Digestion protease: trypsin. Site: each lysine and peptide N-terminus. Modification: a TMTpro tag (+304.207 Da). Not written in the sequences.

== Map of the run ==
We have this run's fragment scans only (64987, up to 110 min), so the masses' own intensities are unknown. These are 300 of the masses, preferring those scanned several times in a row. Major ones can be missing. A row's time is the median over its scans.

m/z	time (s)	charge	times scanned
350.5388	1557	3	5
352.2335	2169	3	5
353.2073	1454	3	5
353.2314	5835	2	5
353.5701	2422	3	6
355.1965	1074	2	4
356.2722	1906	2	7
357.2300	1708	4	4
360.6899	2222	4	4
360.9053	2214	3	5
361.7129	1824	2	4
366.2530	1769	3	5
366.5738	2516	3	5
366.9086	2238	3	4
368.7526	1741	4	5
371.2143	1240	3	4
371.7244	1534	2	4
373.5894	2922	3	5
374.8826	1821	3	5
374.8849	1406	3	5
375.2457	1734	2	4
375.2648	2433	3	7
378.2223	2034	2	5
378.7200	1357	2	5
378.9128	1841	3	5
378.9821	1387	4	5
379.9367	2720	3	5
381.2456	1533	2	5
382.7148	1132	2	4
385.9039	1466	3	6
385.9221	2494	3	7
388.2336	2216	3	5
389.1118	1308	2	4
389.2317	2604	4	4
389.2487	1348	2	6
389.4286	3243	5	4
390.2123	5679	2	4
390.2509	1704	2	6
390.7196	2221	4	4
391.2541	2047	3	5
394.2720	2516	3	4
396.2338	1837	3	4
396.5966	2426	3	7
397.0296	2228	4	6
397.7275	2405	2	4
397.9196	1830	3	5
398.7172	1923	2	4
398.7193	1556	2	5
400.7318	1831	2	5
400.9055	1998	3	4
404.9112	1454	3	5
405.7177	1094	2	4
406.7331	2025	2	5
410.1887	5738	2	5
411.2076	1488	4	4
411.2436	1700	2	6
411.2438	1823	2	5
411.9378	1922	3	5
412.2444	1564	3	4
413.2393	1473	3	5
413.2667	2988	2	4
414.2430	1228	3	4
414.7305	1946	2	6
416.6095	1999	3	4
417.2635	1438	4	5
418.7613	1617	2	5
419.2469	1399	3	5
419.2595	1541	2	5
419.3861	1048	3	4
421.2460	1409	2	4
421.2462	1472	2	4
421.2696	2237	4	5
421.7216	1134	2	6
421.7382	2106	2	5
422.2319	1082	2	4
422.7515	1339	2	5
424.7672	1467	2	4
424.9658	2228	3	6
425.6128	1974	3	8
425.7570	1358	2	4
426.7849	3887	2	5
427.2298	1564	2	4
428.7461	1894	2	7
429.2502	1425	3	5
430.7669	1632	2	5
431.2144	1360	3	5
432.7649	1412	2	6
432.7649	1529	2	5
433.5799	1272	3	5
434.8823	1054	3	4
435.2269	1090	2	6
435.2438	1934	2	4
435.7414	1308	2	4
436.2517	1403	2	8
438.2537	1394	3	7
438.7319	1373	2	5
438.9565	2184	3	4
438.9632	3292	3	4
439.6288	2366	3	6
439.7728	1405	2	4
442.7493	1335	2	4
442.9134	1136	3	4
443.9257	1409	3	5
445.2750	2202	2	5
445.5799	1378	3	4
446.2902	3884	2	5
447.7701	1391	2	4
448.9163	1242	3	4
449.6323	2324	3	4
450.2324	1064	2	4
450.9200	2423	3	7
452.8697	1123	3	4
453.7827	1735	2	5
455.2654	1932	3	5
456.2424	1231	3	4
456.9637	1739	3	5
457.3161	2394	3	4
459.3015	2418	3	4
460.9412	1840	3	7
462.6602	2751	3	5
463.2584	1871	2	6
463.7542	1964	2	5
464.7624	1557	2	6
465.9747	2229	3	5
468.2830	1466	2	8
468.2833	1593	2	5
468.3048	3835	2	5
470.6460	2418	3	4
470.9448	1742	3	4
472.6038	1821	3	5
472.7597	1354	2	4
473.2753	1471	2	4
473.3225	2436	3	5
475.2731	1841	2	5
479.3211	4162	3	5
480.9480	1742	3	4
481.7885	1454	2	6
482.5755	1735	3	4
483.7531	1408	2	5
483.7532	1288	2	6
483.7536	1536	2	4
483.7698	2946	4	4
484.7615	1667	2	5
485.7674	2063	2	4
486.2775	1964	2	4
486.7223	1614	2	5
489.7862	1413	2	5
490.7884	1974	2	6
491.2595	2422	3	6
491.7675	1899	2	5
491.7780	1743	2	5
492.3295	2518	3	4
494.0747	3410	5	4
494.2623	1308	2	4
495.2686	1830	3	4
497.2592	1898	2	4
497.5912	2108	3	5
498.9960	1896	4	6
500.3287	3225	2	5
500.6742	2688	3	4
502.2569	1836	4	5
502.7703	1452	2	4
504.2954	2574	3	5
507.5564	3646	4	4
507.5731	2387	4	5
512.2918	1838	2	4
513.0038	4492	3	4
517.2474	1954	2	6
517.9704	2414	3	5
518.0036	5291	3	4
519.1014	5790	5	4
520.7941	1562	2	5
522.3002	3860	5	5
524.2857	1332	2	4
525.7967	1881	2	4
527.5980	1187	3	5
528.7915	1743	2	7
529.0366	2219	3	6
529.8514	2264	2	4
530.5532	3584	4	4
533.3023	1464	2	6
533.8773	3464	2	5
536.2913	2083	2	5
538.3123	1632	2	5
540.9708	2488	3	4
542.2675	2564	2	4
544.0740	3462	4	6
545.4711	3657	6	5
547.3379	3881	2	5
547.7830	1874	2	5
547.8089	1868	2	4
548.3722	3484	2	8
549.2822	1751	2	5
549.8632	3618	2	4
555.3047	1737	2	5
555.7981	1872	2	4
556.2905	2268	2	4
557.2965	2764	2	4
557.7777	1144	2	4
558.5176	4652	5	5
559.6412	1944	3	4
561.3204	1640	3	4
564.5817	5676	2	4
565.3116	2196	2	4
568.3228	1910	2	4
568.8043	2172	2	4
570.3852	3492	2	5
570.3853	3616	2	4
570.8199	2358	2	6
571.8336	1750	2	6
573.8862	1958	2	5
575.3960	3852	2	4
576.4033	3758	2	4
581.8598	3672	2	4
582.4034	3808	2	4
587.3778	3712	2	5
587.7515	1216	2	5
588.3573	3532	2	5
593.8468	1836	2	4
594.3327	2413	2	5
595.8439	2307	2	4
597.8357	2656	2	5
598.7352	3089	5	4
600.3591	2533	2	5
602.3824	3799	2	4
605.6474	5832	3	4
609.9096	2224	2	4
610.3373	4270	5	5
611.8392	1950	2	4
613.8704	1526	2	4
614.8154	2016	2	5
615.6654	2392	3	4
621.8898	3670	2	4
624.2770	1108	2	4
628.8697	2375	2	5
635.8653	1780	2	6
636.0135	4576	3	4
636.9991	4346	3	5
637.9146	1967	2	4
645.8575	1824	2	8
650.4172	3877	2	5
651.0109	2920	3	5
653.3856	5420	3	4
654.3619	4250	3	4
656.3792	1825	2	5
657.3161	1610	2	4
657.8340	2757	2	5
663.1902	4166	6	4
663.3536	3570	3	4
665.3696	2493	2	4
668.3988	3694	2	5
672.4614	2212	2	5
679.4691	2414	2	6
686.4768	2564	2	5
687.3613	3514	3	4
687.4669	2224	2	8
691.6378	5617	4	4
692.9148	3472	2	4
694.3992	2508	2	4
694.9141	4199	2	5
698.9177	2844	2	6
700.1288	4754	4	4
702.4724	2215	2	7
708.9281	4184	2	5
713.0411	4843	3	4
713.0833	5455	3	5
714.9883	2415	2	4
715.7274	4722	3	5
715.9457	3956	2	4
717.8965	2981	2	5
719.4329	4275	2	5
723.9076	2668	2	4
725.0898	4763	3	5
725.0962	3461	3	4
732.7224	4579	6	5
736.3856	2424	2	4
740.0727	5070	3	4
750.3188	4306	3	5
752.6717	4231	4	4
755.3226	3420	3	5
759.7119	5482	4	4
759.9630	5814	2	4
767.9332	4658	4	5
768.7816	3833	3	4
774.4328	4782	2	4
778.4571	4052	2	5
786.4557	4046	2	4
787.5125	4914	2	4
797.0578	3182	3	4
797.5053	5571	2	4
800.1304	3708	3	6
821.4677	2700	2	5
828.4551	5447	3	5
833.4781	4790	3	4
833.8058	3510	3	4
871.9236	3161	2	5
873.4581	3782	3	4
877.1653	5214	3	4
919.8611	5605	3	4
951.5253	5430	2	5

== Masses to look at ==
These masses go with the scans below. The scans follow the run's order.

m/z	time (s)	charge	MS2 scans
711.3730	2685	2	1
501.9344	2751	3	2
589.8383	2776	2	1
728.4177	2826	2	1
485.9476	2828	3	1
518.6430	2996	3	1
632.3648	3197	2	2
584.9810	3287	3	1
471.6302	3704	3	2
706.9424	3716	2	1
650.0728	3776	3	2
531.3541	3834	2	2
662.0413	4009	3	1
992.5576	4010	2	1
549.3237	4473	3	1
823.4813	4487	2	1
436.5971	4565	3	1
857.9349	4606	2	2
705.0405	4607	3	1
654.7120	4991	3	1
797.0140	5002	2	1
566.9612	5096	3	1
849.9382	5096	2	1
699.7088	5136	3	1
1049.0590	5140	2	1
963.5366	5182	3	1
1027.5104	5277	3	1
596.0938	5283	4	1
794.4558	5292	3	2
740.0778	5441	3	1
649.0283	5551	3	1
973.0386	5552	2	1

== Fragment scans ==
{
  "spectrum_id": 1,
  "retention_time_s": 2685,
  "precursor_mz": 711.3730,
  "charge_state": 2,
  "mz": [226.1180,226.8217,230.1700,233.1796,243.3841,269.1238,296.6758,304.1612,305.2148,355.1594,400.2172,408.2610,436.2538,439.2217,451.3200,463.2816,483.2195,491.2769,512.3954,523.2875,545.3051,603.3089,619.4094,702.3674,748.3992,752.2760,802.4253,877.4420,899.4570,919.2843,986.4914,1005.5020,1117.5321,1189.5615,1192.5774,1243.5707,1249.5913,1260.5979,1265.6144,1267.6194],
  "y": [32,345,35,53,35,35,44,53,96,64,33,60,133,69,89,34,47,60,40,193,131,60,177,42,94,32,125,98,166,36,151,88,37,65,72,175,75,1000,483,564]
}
Matched peaks: y2 (304.1612); cleaved tag (305.2148); internal PQE (355.1594); y3-NH3 (400.2172); a1 (408.2610); b1 (436.2538); internal PQEQ (483.2195); b2 (523.2875); y4 (545.3051); precursor-H2O++ (702.3674); b4 (748.3992); b5 (877.4420); y7 (899.4570); y8 (986.4914); b6 (1005.5020)
Interpretation: MSPQEQLER
Certainty: 0.99

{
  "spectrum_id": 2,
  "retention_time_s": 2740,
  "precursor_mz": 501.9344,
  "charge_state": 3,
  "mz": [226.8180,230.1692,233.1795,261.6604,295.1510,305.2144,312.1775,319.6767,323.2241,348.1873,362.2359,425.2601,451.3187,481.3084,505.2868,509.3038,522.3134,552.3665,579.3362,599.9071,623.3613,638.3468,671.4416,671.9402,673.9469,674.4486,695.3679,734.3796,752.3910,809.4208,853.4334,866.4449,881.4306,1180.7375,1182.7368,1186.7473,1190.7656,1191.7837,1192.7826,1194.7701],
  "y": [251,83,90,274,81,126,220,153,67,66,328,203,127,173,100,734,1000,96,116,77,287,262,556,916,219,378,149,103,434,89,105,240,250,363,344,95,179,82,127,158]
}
Matched peaks: y4++ (261.6604); y2-NH3 (295.1510); cleaved tag (305.2144); y2 (312.1775); b1 (362.2359); y3 (425.2601); a2 (481.3084); y4-NH3 (505.2868); b2 (509.3038); y4 (522.3134); y5 (623.3613); b3 (638.3468); b4 (695.3679); b5-H2O (734.3796); b5 (752.3910); y7 (809.4208); a6 (853.4334); y8 (866.4449); b6 (881.4306)
Interpretation: GFEGGQ(+0.98)TPLHR
Certainty: 0.99

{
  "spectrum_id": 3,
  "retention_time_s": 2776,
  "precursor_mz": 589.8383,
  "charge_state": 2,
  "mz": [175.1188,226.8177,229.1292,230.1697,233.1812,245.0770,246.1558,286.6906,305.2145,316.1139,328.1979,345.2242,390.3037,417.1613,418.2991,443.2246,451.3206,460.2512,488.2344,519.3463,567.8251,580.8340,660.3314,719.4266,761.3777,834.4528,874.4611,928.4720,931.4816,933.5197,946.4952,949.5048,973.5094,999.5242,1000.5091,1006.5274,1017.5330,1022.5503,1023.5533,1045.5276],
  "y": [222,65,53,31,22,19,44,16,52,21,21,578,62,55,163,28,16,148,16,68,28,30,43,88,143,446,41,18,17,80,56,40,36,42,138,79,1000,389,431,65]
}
Matched peaks: y1 (175.1188); y2-NH3 (229.1292); internal ED (245.0770); y2 (246.1558); cleaved tag (305.2145); internal AED (316.1139); y3-NH3 (328.1979); y3 (345.2242); a1 (390.3037); internal TAED (417.1613); b1 (418.2991); y4-NH3 (443.2246); y4 (460.2512); b2 (519.3463); precursor-H2O++ (580.8340); y6 (660.3314); b4 (719.4266); y7 (761.3777); b5 (834.4528); b6 (933.5197)
Interpretation: ITAEDVAR
Certainty: 0.95

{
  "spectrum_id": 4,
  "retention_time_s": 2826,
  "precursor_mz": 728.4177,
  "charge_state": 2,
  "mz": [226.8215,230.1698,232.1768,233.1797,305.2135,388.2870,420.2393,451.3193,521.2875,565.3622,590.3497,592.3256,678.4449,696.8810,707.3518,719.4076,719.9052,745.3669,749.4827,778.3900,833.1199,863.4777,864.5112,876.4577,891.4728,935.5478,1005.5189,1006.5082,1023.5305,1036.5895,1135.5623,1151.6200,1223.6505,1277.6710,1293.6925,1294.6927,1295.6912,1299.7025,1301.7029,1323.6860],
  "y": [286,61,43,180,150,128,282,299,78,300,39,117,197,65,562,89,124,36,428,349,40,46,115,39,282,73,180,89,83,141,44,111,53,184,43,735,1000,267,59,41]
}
Matched peaks: cleaved tag (305.2135); b1 (420.2393); y1 (451.3193); b2 (521.2875); y2 (565.3622); b3 (592.3256); y3 (678.4449); b4 (707.3518); precursor-H2O++ (719.4076); precursor-NH3++ (719.9052); y4 (749.4827); b5 (778.3900); a6 (863.4777); y5 (864.5112); b6 (891.4728); y6 (935.5478); b7 (1005.5189); y7 (1036.5895)
Interpretation: DTADALNK
Certainty: 0.99

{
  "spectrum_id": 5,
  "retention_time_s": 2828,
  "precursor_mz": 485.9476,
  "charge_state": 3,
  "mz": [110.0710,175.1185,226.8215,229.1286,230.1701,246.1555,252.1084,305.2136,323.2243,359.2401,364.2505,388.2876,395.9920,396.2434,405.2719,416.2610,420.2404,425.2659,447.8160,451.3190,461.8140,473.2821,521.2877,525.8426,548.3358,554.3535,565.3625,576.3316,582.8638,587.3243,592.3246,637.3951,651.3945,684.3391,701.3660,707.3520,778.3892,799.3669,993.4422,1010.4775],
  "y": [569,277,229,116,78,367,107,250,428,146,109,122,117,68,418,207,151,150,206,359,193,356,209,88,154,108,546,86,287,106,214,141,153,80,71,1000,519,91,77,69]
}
The same neutral mass as scan 4, in a different charge state and at about the same time. Shared peaks include that scan's b1, b2, b3, b4, b5, y1 and y2.
Matched peaks: cleaved tag (305.2136); b1 (420.2404); y1 (451.3190); b2 (521.2877); y2-NH3 (548.3358); y2 (565.3625); b3 (592.3246); b4 (707.3520); b5 (778.3892)
Interpretation: DTADALNK
Certainty: 0.99

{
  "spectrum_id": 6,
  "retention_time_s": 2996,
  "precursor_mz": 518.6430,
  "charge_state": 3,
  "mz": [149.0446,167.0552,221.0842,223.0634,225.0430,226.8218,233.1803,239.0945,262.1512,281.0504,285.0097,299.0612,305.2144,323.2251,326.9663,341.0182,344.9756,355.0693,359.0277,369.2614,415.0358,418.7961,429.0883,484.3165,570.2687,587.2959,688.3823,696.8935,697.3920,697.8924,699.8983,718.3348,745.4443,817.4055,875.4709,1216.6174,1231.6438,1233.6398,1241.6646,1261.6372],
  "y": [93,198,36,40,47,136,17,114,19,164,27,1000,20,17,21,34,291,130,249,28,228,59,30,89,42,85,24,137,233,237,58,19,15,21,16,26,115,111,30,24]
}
Matched peaks: y2 (262.1512); cleaved tag (305.2144); b1++ (369.2614); b2++ (418.7961); b3++ (484.3165); y5-NH3 (570.2687); y5 (587.2959); y6 (718.3348); y7 (817.4055)
Interpretation: KVMPPMSR
Certainty: 0.90

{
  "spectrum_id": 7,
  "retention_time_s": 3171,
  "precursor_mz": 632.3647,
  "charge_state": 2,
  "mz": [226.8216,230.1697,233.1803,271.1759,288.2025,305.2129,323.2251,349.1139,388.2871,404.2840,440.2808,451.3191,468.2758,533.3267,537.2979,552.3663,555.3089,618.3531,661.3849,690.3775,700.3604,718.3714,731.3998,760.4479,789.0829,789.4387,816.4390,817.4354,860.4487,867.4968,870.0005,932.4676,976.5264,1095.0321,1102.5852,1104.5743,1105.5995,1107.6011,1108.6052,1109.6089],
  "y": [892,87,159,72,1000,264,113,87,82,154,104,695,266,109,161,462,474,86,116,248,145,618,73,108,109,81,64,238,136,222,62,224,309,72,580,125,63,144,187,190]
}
Matched peaks: y2-NH3 (271.1759); y2 (288.2025); cleaved tag (305.2129); b1 (404.2840); b2 (533.3267); b3 (661.3849); y6 (731.3998); b4 (760.4479); y7 (860.4487); b6 (976.5264)
Interpretation: VEQVTN(+0.98)LR
Certainty: 0.99

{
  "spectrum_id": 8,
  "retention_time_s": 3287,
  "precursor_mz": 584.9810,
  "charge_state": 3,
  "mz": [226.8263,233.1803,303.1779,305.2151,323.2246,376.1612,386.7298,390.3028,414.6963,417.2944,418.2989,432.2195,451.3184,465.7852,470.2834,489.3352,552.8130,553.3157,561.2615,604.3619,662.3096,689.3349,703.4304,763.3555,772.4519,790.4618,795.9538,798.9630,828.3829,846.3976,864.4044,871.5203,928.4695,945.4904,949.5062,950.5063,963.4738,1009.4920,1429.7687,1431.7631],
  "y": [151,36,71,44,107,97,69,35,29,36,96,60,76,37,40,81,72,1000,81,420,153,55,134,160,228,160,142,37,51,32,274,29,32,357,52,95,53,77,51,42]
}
Matched peaks: y2 (303.1779); cleaved tag (305.2151); a1 (390.3028); b1 (418.2989); y3 (432.2195); b2 (489.3352); y4 (561.2615); b3 (604.3619); y5 (662.3096); b4 (703.4304); y6 (763.3555); b5-H2O (772.4519); b5 (790.4618); y7-H2O (846.3976); y7 (864.4044); b6-H2O (871.5203); y8 (963.4738)
Interpretation: IADVSVTTTEEQR
Certainty: 0.99

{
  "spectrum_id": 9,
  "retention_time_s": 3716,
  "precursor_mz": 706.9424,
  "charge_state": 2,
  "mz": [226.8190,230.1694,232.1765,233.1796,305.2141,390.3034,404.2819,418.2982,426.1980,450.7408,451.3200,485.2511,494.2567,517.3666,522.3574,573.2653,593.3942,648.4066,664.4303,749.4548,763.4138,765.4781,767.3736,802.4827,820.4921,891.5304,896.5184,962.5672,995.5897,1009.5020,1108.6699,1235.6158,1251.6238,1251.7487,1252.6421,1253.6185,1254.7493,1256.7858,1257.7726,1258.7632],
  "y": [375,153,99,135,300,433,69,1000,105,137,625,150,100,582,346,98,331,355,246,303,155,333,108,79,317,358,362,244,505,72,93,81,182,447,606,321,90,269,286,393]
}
Matched peaks: cleaved tag (305.2141); a1 (390.3034); b1 (418.2982); y1 (451.3200); b2 (517.3666); y2 (522.3574); y3 (593.3942); b3 (648.4066); y4 (664.4303); b4 (749.4548); y5 (765.4781); b5-H2O (802.4827); b5 (820.4921); b6 (891.5304); y6 (896.5184); b7 (962.5672); y7 (995.5897)
Interpretation: IVMTAAAK
Certainty: 0.99

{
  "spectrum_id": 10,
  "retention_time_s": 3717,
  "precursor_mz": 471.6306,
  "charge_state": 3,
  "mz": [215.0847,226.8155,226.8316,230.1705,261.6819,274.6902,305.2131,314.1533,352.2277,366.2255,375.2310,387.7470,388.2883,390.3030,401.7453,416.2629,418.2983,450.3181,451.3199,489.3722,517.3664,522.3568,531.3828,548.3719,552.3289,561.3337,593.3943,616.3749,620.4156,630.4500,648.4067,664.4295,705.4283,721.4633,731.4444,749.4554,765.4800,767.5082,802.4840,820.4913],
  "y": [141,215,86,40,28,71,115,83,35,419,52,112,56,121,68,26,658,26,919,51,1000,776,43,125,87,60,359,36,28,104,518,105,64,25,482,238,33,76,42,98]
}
Same neutral mass as scan 9, at another charge and at about the same time. The peaks in common include scan 9's b3, b4, b5, y1, y2, y3, y4 and y5.
Matched peaks: y2++ (261.6819); cleaved tag (305.2131); a1 (390.3030); b1 (418.2983); y1 (451.3199); a2 (489.3722); b2 (517.3664); y2 (522.3568); y3 (593.3943); a3 (620.4156); b3 (648.4067); y4 (664.4295); a4 (721.4633); b4-H2O (731.4444); b4 (749.4554); y5 (765.4800); b5-H2O (802.4840); b5 (820.4913)
Interpretation: IVMTAAAK
Certainty: 0.99

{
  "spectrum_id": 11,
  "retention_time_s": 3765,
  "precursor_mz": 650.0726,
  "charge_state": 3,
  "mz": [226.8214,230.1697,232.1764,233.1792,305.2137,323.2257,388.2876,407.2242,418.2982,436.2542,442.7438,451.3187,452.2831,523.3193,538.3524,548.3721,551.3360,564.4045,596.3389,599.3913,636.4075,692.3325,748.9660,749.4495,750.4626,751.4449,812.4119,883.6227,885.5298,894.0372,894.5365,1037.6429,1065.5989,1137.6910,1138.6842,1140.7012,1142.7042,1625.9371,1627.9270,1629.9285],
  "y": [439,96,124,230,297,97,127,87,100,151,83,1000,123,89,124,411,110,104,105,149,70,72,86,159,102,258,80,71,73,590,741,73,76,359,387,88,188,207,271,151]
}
Matched peaks: cleaved tag (305.2137); y1 (451.3187); b1 (452.2831); b2 (523.3193); y5++ (599.3913); b3 (636.4075); y8++ (748.9660); b8++ (749.4495); b4 (751.4449); y2 (883.6227); b7 (1065.5989)
Interpretation: FALDSQVKK
Certainty: 0.99

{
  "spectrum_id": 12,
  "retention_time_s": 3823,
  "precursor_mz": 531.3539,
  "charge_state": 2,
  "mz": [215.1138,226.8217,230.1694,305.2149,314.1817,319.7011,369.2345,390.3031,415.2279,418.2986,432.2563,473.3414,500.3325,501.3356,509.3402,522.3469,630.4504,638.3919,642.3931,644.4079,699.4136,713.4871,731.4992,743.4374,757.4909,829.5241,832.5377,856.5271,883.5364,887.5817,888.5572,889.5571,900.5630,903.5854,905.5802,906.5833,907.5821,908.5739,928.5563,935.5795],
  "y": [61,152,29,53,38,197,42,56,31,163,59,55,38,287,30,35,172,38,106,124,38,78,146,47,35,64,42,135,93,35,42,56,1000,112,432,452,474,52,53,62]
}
Matched peaks: y2-NH3 (215.1138); cleaved tag (305.2149); y3-NH3 (314.1817); a1 (390.3031); y4-NH3 (415.2279); b1 (418.2986); y4 (432.2563); precursor-H2O++ (522.3469); b3 (630.4504); y6 (644.4079); b4-H2O (713.4871); b4 (731.4992); b6 (887.5817)
Interpretation: ILVTVGR
Certainty: 0.95

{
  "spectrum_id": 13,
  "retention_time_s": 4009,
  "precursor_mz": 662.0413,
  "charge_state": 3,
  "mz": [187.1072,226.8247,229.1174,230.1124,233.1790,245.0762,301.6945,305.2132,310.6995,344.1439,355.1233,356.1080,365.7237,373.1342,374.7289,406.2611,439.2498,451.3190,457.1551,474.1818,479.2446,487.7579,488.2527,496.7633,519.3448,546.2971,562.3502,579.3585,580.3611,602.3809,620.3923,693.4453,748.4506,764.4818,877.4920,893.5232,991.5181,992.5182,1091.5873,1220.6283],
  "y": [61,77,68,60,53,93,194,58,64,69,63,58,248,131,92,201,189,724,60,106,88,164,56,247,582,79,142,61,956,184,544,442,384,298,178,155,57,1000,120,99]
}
Matched peaks: internal VE (229.1174); internal TQ (230.1124); internal ED (245.0762); cleaved tag (305.2132); internal EDV (344.1439); internal QED-H2O (355.1233); internal QED (373.1342); b1 (406.2611); y1 (451.3190); internal TQED (474.1818); b2 (519.3448); y2-H2O (562.3502); y2 (580.3611); b3-H2O (602.3809); b3 (620.3923); y3 (693.4453); b4 (748.4506); y4 (764.4818); b5 (877.4920); y5 (893.5232); b6 (992.5182); b7 (1091.5873); b8 (1220.6283)
Interpretation: TLTQEDVEALEK
Certainty: 0.99

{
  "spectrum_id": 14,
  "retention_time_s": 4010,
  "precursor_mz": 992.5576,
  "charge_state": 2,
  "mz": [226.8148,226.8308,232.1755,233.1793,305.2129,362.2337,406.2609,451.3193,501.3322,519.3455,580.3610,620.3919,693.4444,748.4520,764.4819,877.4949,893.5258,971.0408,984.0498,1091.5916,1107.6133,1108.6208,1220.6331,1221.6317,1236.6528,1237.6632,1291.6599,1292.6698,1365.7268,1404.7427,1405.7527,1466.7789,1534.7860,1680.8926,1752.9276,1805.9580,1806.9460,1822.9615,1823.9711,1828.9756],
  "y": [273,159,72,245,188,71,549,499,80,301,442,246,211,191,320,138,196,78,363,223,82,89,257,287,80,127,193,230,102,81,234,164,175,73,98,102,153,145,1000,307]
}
The same neutral mass as scan 13, at another charge and at about the same time. Recurring here: that scan's b5, b7, b8, y1, y2, y3, y4 and y5.
Matched peaks: cleaved tag (305.2129); b1 (406.2609); y1 (451.3193); b2-H2O (501.3322); b2 (519.3455); y2 (580.3610); b3 (620.3919); y3 (693.4444); b4 (748.4520); y4 (764.4819); b5 (877.4949); y5 (893.5258); precursor-NH3++ (984.0498); b7 (1091.5916); y7 (1107.6133); y7 M+1 (1108.6208); b8 (1220.6331); b8 M+1 (1221.6317); y8 (1236.6528); b9 (1291.6599); b9 M+1 (1292.6698); b10 (1404.7427)
Interpretation: TLTQEDVEALEK
Certainty: 0.99

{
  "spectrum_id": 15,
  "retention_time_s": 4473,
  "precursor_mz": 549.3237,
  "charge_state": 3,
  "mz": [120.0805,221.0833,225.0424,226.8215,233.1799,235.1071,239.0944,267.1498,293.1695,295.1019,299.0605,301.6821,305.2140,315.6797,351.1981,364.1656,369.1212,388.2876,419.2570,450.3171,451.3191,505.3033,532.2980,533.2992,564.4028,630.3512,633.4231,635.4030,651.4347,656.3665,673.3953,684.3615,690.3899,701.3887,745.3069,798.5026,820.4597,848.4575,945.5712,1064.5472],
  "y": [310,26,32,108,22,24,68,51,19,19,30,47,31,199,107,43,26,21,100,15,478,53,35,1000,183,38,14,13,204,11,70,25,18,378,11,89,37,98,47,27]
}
Matched peaks: imm F (120.0805); internal FS (235.1071); cleaved tag (305.2140); b1 (419.2570); y1 (451.3191); a2 (505.3033); b2 (533.2992); y2 (564.4028); b3 (630.3512); y3-H2O (633.4231); y3 (651.4347); a4 (673.3953); b4-NH3 (684.3615); b4 (701.3887); y4 (798.5026); a5 (820.4597); b5 (848.4575); y5 (945.5712); b7-H2O (1064.5472)
Interpretation: NNPAFFSIK
Certainty: 0.99

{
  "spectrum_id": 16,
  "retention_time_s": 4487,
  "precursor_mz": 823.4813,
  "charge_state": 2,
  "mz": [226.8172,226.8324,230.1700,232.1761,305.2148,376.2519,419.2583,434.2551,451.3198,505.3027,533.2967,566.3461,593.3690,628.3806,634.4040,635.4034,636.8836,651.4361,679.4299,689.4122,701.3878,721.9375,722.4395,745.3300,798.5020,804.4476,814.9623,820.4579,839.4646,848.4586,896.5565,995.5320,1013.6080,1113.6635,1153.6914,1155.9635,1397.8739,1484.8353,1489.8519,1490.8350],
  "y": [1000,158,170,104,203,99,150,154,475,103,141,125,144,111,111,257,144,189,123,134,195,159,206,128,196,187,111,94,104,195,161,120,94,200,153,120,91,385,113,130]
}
The same neutral mass as scan 15, in a different charge state and at about the same time. The peaks in common include scan 15's b1, b2, b4, b5, y1, y3 and y4.
Matched peaks: cleaved tag (305.2148); b1 (419.2583); y1 (451.3198); a2 (505.3027); b2 (533.2967); y3-NH3 (634.4040); y3 (651.4361); b4 (701.3878); y4 (798.5020); precursor-NH3++ (814.9623); a5 (820.4579); b5 (848.4586); b6 (995.5320); y7 (1113.6635)
Interpretation: NNPAFFSIK
Certainty: 0.99

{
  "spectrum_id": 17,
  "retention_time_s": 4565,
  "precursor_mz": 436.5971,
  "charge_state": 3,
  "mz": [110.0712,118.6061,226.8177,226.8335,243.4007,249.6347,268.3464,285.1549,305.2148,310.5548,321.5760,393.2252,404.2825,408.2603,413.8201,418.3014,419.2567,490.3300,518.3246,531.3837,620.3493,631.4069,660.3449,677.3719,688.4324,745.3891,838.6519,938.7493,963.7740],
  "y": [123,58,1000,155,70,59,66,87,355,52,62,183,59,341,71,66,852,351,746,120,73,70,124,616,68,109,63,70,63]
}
Matched peaks: internal IGN (285.1549); cleaved tag (305.2148); y3 (393.2252); b1 (419.2567); a2 (490.3300); b2 (518.3246); y5 (620.3493); b3 (631.4069); y6-NH3 (660.3449); y6 (677.3719); b4 (688.4324)
Interpretation: NVIGNIFAR
Certainty: 0.99

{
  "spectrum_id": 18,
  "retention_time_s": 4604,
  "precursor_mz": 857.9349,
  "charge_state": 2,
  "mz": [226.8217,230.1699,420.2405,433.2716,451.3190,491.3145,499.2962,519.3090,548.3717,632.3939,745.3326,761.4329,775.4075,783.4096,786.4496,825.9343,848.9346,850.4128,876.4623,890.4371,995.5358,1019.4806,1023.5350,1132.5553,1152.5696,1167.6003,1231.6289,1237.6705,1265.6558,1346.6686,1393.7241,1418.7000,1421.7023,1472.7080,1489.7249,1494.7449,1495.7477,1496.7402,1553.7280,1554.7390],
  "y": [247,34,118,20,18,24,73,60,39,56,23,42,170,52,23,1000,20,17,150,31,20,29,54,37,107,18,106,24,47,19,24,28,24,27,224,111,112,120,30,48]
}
Matched peaks: b1 (420.2405); a2 (491.3145); y4-CH4SO (499.2962); b2 (519.3090); b3 (632.3939); b4 (761.4329); y6-CH4SO (775.4075); precursor-CH4SO++ (825.9343); precursor-H2O++ (848.9346); b5 (876.4623); y7-CH4SO (890.4371); a6 (995.5358); y8-CH4SO (1019.4806); b6 (1023.5350); y9-CH4SO (1132.5553); b7 (1152.5696); y10-CH4SO (1231.6289); b8 (1265.6558); b9 (1393.7241)
Interpretation: DVLEDFEIQM(+15.99)R
Certainty: 0.99

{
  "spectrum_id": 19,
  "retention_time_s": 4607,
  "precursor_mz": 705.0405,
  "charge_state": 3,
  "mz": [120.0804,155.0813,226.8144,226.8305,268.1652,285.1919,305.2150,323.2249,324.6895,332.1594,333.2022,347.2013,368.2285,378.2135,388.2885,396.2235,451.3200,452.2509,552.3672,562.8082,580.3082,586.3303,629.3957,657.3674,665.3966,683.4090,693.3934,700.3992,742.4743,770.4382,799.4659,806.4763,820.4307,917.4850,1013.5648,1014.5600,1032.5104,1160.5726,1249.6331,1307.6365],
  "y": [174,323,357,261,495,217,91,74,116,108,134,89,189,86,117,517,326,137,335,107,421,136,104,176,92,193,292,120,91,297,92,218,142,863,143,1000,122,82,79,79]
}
Matched peaks: imm F (120.0804); cleaved tag (305.2150); internal PYA (332.1594); b1 (452.2509); b2 (580.3082); y5 (586.3303); b3-CH4SO (629.3957); y6 (657.3674); a3 (665.3966); b3 (693.3934); b4-CH4SO (742.4743); b4 (806.4763); y7 (820.4307); y8 (917.4850); y9 (1032.5104); y10 (1160.5726); y11 (1307.6365)
Interpretation: M(+15.99)QIIFQDPYASLNPR
Certainty: 0.99

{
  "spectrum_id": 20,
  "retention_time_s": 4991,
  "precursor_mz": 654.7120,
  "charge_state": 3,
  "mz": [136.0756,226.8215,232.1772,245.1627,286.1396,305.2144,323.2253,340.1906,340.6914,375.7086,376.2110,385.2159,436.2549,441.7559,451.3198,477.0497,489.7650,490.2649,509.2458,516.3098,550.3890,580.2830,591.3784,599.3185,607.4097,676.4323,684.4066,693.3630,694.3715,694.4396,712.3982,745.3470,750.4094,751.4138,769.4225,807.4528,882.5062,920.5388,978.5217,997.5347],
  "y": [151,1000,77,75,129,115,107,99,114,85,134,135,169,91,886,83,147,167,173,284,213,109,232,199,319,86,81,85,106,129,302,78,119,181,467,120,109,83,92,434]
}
Matched peaks: imm Y (136.0756); internal GID (286.1396); cleaved tag (305.2144); b1 (436.2549); y1 (451.3198); y2 (550.3890); b2 (599.3185); y3 (607.4097); y4-H2O (676.4323); a3 (684.4066); y4 (694.4396); b3 (712.3982); b4-H2O (751.4138); b4 (769.4225); b5 (882.5062); b6 (997.5347)
Interpretation: MYIGIDLGTSGVK
Certainty: 0.99

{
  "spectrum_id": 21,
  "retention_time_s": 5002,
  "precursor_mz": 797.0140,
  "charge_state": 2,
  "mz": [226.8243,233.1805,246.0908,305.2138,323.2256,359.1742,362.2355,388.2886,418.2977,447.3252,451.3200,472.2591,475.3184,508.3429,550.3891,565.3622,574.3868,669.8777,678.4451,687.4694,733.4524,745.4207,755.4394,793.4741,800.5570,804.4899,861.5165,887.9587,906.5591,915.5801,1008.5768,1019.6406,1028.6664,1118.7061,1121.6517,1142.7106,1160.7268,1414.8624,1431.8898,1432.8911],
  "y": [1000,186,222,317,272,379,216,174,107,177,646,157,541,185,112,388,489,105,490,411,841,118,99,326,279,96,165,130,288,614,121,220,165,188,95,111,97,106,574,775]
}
Matched peaks: cleaved tag (305.2138); b1 (362.2355); a2 (447.3252); y1 (451.3200); b2 (475.3184); y2 (565.3622); b3 (574.3868); y3 (678.4451); b4 (687.4694); y4 (793.4741); b5 (800.5570); y5 (906.5591); b6 (915.5801); y6 (1019.6406); b7 (1028.6664); y7 (1118.7061); b8 (1142.7106)
Interpretation: GIVLLDINK
Certainty: 0.99

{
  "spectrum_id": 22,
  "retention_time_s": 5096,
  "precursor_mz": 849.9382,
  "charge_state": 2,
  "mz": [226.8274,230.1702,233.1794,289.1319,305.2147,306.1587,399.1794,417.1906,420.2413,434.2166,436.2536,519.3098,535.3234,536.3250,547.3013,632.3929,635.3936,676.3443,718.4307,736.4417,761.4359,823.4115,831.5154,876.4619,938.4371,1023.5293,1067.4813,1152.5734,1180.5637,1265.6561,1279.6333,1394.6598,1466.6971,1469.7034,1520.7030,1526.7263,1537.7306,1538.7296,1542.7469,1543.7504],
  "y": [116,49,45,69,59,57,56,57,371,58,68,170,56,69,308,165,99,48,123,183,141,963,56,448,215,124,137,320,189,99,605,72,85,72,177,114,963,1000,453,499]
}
Relative to scan 18, the neutral mass is about 15.99 Da lighter. Shared peaks include that scan's b1, b2, b3, b4, b5, b6, b7 and b8.
Matched peaks: y2-NH3 (289.1319); cleaved tag (305.2147); y2 (306.1587); y3-NH3 (417.1906); b1 (420.2413); y3 (434.2166); b2 (519.3098); y4 (547.3013); b3 (632.3929); y5 (676.3443); b4 (761.4359); y6 (823.4115); b5 (876.4619); y7 (938.4371); b6 (1023.5293); y8 (1067.4813); b7 (1152.5734); y9 (1180.5637); b8 (1265.6561); y10 (1279.6333)
Interpretation: DVLEDFEIQMR
Certainty: 0.99

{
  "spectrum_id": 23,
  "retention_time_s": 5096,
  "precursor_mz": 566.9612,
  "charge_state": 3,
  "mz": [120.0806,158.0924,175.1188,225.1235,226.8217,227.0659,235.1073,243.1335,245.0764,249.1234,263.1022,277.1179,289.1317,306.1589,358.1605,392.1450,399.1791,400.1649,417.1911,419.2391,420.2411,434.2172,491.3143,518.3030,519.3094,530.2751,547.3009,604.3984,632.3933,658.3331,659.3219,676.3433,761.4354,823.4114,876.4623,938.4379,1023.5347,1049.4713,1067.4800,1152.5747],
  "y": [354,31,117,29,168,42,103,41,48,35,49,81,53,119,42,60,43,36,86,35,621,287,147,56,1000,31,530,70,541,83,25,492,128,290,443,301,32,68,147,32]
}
Same neutral mass as scan 22, in a different charge state and at about the same time. The peaks in common include that scan's b7, y2, y3, y4, y5, y6, y7 and y8.
Matched peaks: imm F (120.0806); y1-NH3 (158.0924); y1 (175.1188); internal LE-H2O (225.1235); internal ED-H2O (227.0659); internal DF-CO (235.1073); internal LE (243.1335); internal ED (245.0764); internal FE-CO (249.1234); internal DF (263.1022); internal FE (277.1179); y2-NH3 (289.1317); y2 (306.1589); internal LED (358.1605); internal EDF (392.1450); y3-NH3 (417.1911); b1 (420.2411); y3 (434.2172); a2 (491.3143); b2 (519.3094); y4-NH3 (530.2751); y4 (547.3009); a3 (604.3984); b3 (632.3933); y5-H2O (658.3331); y5-NH3 (659.3219); y5 (676.3433); b4 (761.4354); y6 (823.4114); b5 (876.4623); y7 (938.4379); b6 (1023.5347); y8-H2O (1049.4713); y8 (1067.4800); b7 (1152.5747)
Interpretation: DVLEDFEIQMR
Certainty: 0.99

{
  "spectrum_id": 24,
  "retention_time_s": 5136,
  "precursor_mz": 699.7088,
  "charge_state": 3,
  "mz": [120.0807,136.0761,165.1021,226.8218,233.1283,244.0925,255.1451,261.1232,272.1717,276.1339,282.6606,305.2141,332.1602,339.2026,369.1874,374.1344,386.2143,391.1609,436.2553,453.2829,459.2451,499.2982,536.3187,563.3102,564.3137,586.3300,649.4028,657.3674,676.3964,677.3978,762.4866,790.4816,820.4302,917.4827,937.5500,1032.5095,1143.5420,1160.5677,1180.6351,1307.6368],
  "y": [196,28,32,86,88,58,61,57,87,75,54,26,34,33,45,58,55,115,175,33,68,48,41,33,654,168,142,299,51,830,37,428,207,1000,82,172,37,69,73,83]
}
Compared with scan 19, this peptide measures about 16.00 Da lighter. Shared peaks include that scan's y5, y6, y7, y8, y9, y10 and y11. Shifted by that mass: scan 19's b1 to 436.2553, b2 to 564.3137, b3 to 677.3978, b4 to 790.4816.
Matched peaks: imm F (120.0807); imm Y (136.0761); internal PY-CO (233.1283); internal QD (244.0925); y2-NH3 (255.1451); internal PY (261.1232); y2 (272.1717); internal FQ (276.1339); cleaved tag (305.2141); internal PYA (332.1602); y3-NH3 (369.1874); y3 (386.2143); internal FQD (391.1609); b1 (436.2553); y8++ (459.2451); y4 (499.2982); a2 (536.3187); b2 (564.3137); y5 (586.3300); a3 (649.4028); y6 (657.3674); b3 (677.3978); a4 (762.4866); b4 (790.4816); y7 (820.4302); y8 (917.4827); b5 (937.5500); y9 (1032.5095); y10-NH3 (1143.5420); y10 (1160.5677); b7 (1180.6351); y11 (1307.6368)
Interpretation: MQIIFQDPYASLNPR
Certainty: 0.99

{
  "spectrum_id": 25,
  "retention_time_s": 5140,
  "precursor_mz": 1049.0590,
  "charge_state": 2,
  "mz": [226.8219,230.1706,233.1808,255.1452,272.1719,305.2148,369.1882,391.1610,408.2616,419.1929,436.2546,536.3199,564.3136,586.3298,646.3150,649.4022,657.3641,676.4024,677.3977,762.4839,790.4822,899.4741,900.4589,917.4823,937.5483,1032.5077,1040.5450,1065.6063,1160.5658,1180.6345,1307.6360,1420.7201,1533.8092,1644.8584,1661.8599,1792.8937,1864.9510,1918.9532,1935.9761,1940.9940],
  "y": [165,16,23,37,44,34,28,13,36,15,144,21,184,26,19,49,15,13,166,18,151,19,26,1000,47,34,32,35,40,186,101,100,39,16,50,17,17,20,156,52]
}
Same neutral mass as scan 24, in a different charge state and at about the same time. Shared peaks include that scan's b7, y2, y5, y6, y8, y9, y10 and y11.
Matched peaks: y2-NH3 (255.1452); y2 (272.1719); cleaved tag (305.2148); y3-NH3 (369.1882); internal FQD (391.1610); a1 (408.2616); internal PYAS (419.1929); b1 (436.2546); a2 (536.3199); b2 (564.3136); y5 (586.3298); internal PYASLN (646.3150); a3 (649.4022); y6 (657.3641); b3 (677.3977); a4 (762.4839); b4 (790.4822); y8-H2O (899.4741); y8-NH3 (900.4589); y8 (917.4823); b5 (937.5483); y9 (1032.5077); precursor-NH3++ (1040.5450); b6 (1065.6063); y10 (1160.5658); b7 (1180.6345); y11 (1307.6360); y12 (1420.7201); y13 (1533.8092); y14 (1661.8599)
Interpretation: MQIIFQDPYASLNPR
Certainty: 0.99

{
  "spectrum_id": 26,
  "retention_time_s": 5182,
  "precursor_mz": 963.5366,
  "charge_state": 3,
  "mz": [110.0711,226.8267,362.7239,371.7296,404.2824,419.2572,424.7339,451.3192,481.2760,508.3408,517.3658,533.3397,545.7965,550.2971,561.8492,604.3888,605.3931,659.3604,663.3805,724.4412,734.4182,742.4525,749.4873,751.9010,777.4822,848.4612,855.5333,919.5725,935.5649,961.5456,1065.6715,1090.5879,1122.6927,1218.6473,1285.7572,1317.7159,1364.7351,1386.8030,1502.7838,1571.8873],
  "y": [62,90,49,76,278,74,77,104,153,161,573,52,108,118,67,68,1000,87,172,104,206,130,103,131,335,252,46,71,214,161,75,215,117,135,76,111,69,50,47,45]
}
Matched peaks: imm H (110.0711); y4++ (371.7296); b1 (419.2572); y1 (451.3192); y2 (508.3408); y7++ (533.3397); b2 (550.2971); y8++ (561.8492); y3 (605.3931); b3 (663.3805); y4-H2O (724.4412); b4 (734.4182); y4 (742.4525); b5 (848.4612); y5 (855.5333); b6 (961.5456); y7 (1065.6715); b7 (1090.5879); y8 (1122.6927); b8 (1218.6473); y9 (1285.7572); b9 (1317.7159); y10 (1386.8030); b11 (1502.7838); y12 (1571.8873)
Interpretation: NMLANLEQVNATYGPLLHPGK
Certainty: 0.99

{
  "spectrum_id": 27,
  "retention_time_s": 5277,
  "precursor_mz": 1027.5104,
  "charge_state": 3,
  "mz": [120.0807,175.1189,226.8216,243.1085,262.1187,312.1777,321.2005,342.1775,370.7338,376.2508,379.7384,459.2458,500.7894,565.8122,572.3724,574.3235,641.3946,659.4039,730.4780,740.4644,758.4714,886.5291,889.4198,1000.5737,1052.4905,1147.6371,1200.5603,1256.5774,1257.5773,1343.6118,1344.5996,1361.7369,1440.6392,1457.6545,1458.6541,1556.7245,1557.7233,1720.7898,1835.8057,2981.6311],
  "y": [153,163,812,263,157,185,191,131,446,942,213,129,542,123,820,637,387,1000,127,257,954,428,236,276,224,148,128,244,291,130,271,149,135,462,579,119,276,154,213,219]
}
Matched peaks: imm F (120.0807); y1 (175.1189); internal QN (243.1085); internal NF (262.1187); y2 (312.1777); internal VQN (342.1775); b1 (376.2508); y3 (459.2458); b3 (572.3724); b4-H2O (641.3946); b4 (659.4039); a5 (730.4780); b5-H2O (740.4644); b5 (758.4714); b6 (886.5291); y7 (889.4198); b7 (1000.5737); y8 (1052.4905); b8 (1147.6371); y10 (1256.5774); y10 M+1 (1257.5773); y11 (1343.6118); b10 (1361.7369); y12-NH3 (1440.6392); y12 (1457.6545); y12 M+1 (1458.6541); y13 (1556.7245)
Interpretation: APVSVQNFVDYVNSGFYNNTTFHR
Certainty: 0.99

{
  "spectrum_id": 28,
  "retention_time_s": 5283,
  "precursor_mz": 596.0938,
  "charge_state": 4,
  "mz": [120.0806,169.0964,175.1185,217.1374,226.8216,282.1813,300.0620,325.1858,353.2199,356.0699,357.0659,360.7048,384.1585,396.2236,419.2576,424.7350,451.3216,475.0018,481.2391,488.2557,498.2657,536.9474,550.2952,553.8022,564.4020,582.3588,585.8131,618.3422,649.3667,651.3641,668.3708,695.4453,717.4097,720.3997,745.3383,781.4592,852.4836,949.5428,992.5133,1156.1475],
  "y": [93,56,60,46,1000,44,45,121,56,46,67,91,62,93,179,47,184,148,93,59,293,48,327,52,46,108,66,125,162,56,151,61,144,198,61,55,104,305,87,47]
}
Matched peaks: y1 (175.1185); internal LPA (282.1813); internal PALA (353.2199); b1 (419.2576); y4-NH3 (481.2391); y4 (498.2657); b2 (550.2952); b3 (649.3667); y6 (668.3708); b4 (720.3997); y7 (781.4592); y8 (852.4836); y9 (949.5428); b8 (992.5133)
Interpretation: NMVAAGSGITLLPALAVPPER
Certainty: 0.99

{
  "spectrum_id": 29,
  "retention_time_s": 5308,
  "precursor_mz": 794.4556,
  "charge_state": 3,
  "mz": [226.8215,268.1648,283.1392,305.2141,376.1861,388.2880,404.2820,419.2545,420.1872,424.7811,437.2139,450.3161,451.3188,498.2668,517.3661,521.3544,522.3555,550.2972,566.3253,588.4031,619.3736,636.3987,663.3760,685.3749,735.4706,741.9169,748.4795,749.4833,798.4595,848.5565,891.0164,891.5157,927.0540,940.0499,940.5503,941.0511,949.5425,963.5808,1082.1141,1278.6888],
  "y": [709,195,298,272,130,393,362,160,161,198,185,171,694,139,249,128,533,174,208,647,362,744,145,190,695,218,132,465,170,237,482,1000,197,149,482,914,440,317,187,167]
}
Same neutral mass as scan 28, at another charge and at about the same time. Recurring here: that scan's b1, b2, y4 and y9.
Matched peaks: cleaved tag (305.2141); b1 (419.2545); y4 (498.2668); b2 (550.2972); y9 (949.5425)
Interpretation: NMVAAGSGITLLPALAVPPER
Certainty: 0.60

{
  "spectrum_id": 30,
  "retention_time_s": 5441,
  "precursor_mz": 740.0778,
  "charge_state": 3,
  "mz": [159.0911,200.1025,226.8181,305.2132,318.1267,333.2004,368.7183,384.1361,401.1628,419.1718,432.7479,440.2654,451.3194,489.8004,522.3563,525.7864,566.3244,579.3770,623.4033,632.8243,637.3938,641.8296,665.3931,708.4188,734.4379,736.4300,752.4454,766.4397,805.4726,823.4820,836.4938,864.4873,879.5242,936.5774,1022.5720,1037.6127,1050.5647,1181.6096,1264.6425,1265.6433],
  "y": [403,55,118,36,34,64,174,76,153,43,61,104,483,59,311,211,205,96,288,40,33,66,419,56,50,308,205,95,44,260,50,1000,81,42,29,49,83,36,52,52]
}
Matched peaks: imm W (159.0911); internal AQ (200.1025); cleaved tag (305.2132); internal WM (318.1267); internal WMT-H2O (401.1628); internal WMT (419.1718); y1 (451.3194); y2 (522.3563); b3 (566.3244); y3 (623.4033); a4 (637.3938); b4 (665.3931); y4-H2O (734.4379); b5 (736.4300); y4 (752.4454); y5-H2O (805.4726); y5 (823.4820); a6 (836.4938); b6 (864.4873); a7 (1022.5720); y7 (1037.6127); b7 (1050.5647); b8 (1181.6096); b9-H2O (1264.6425); b9-H2O M+1 (1265.6433)
Interpretation: GGFVAQWMTIAETAK
Certainty: 0.99
Likely also present: LFSNLVADAYLEGAK (3+, m/z 740.42): y3 (579.3770); y4 (708.4188); b4 (766.4397); b5 (879.5242)

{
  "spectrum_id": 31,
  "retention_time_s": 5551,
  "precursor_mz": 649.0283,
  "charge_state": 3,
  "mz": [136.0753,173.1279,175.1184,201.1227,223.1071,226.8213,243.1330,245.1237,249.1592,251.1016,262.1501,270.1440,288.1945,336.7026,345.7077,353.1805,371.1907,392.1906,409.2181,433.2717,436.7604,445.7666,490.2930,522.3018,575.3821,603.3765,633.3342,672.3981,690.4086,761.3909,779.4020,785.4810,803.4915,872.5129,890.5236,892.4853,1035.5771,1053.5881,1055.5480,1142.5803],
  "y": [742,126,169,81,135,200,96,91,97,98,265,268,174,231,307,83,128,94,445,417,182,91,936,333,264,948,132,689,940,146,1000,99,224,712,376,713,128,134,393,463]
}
Matched peaks: imm Y (136.0753); internal IS-CO (173.1279); y1 (175.1184); internal IS (201.1227); internal SY-CO (223.1071); internal LE (243.1330); y2-NH3 (245.1237); internal SY (251.1016); y2 (262.1501); internal LEQ-H2O (353.1805); internal LEQ (371.1907); y3-NH3 (392.1906); y3 (409.2181); b1 (433.2717); b2 (490.2930); y4 (522.3018); a3 (575.3821); b3 (603.3765); y5-NH3 (633.3342); b4-H2O (672.3981); b4 (690.4086); y6-H2O (761.3909); y6 (779.4020); b5-H2O (785.4810); b5 (803.4915); b6-H2O (872.5129); b6 (890.5236); y7 (892.4853); b7-H2O (1035.5771); b7 (1053.5881); y8 (1055.5480); y9 (1142.5803)
Interpretation: QGISLSYLEQLFSR
Certainty: 0.99

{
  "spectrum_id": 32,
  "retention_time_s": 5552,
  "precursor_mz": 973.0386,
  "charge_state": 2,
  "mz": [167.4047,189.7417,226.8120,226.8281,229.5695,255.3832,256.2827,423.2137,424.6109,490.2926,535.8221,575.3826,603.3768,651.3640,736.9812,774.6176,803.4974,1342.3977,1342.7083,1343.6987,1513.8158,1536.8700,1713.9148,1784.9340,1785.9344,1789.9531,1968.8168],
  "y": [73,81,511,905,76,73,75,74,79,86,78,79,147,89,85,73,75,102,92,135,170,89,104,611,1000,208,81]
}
Same neutral mass as scan 31, at another charge and at about the same time. Recurring here: scan 31's b2, b3 and b5.
Matched peaks: b2 (490.2926); a3 (575.3826); b3 (603.3768); b5 (803.4974); y11 (1342.7083); b11 (1536.8700)
Interpretation: QGISLSYLEQLFSR
Certainty: 0.90

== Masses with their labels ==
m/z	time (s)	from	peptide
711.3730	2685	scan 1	MSPQEQLER
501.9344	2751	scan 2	GFEGGQ(+0.98)TPLHR
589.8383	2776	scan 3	ITAEDVAR
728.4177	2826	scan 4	DTADALNK
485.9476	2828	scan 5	DTADALNK
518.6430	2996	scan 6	KVMPPMSR
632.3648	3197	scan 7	VEQVTN(+0.98)LR
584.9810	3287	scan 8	IADVSVTTTEEQR
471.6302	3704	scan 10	IVMTAAAK
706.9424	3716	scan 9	IVMTAAAK
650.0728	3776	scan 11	FALDSQVKK
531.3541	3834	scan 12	ILVTVGR
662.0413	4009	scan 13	TLTQEDVEALEK
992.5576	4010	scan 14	TLTQEDVEALEK
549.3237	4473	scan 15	NNPAFFSIK
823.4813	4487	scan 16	NNPAFFSIK
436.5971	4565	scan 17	NVIGNIFAR
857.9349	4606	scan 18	DVLEDFEIQM(+15.99)R
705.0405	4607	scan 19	M(+15.99)QIIFQDPYASLNPR
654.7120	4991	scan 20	MYIGIDLGTSGVK
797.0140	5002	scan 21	GIVLLDINK
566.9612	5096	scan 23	DVLEDFEIQMR
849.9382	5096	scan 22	DVLEDFEIQMR
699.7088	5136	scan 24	MQIIFQDPYASLNPR
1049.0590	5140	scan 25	MQIIFQDPYASLNPR
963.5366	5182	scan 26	NMLANLEQVNATYGPLLHPGK
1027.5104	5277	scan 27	APVSVQNFVDYVNSGFYNNTTFHR
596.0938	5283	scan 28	NMVAAGSGITLLPALAVPPER
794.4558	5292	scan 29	NMVAAGSGITLLPALAVPPER (uncertain)
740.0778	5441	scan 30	GGFVAQWMTIAETAK
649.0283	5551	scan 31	QGISLSYLEQLFSR
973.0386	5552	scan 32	QGISLSYLEQLFSR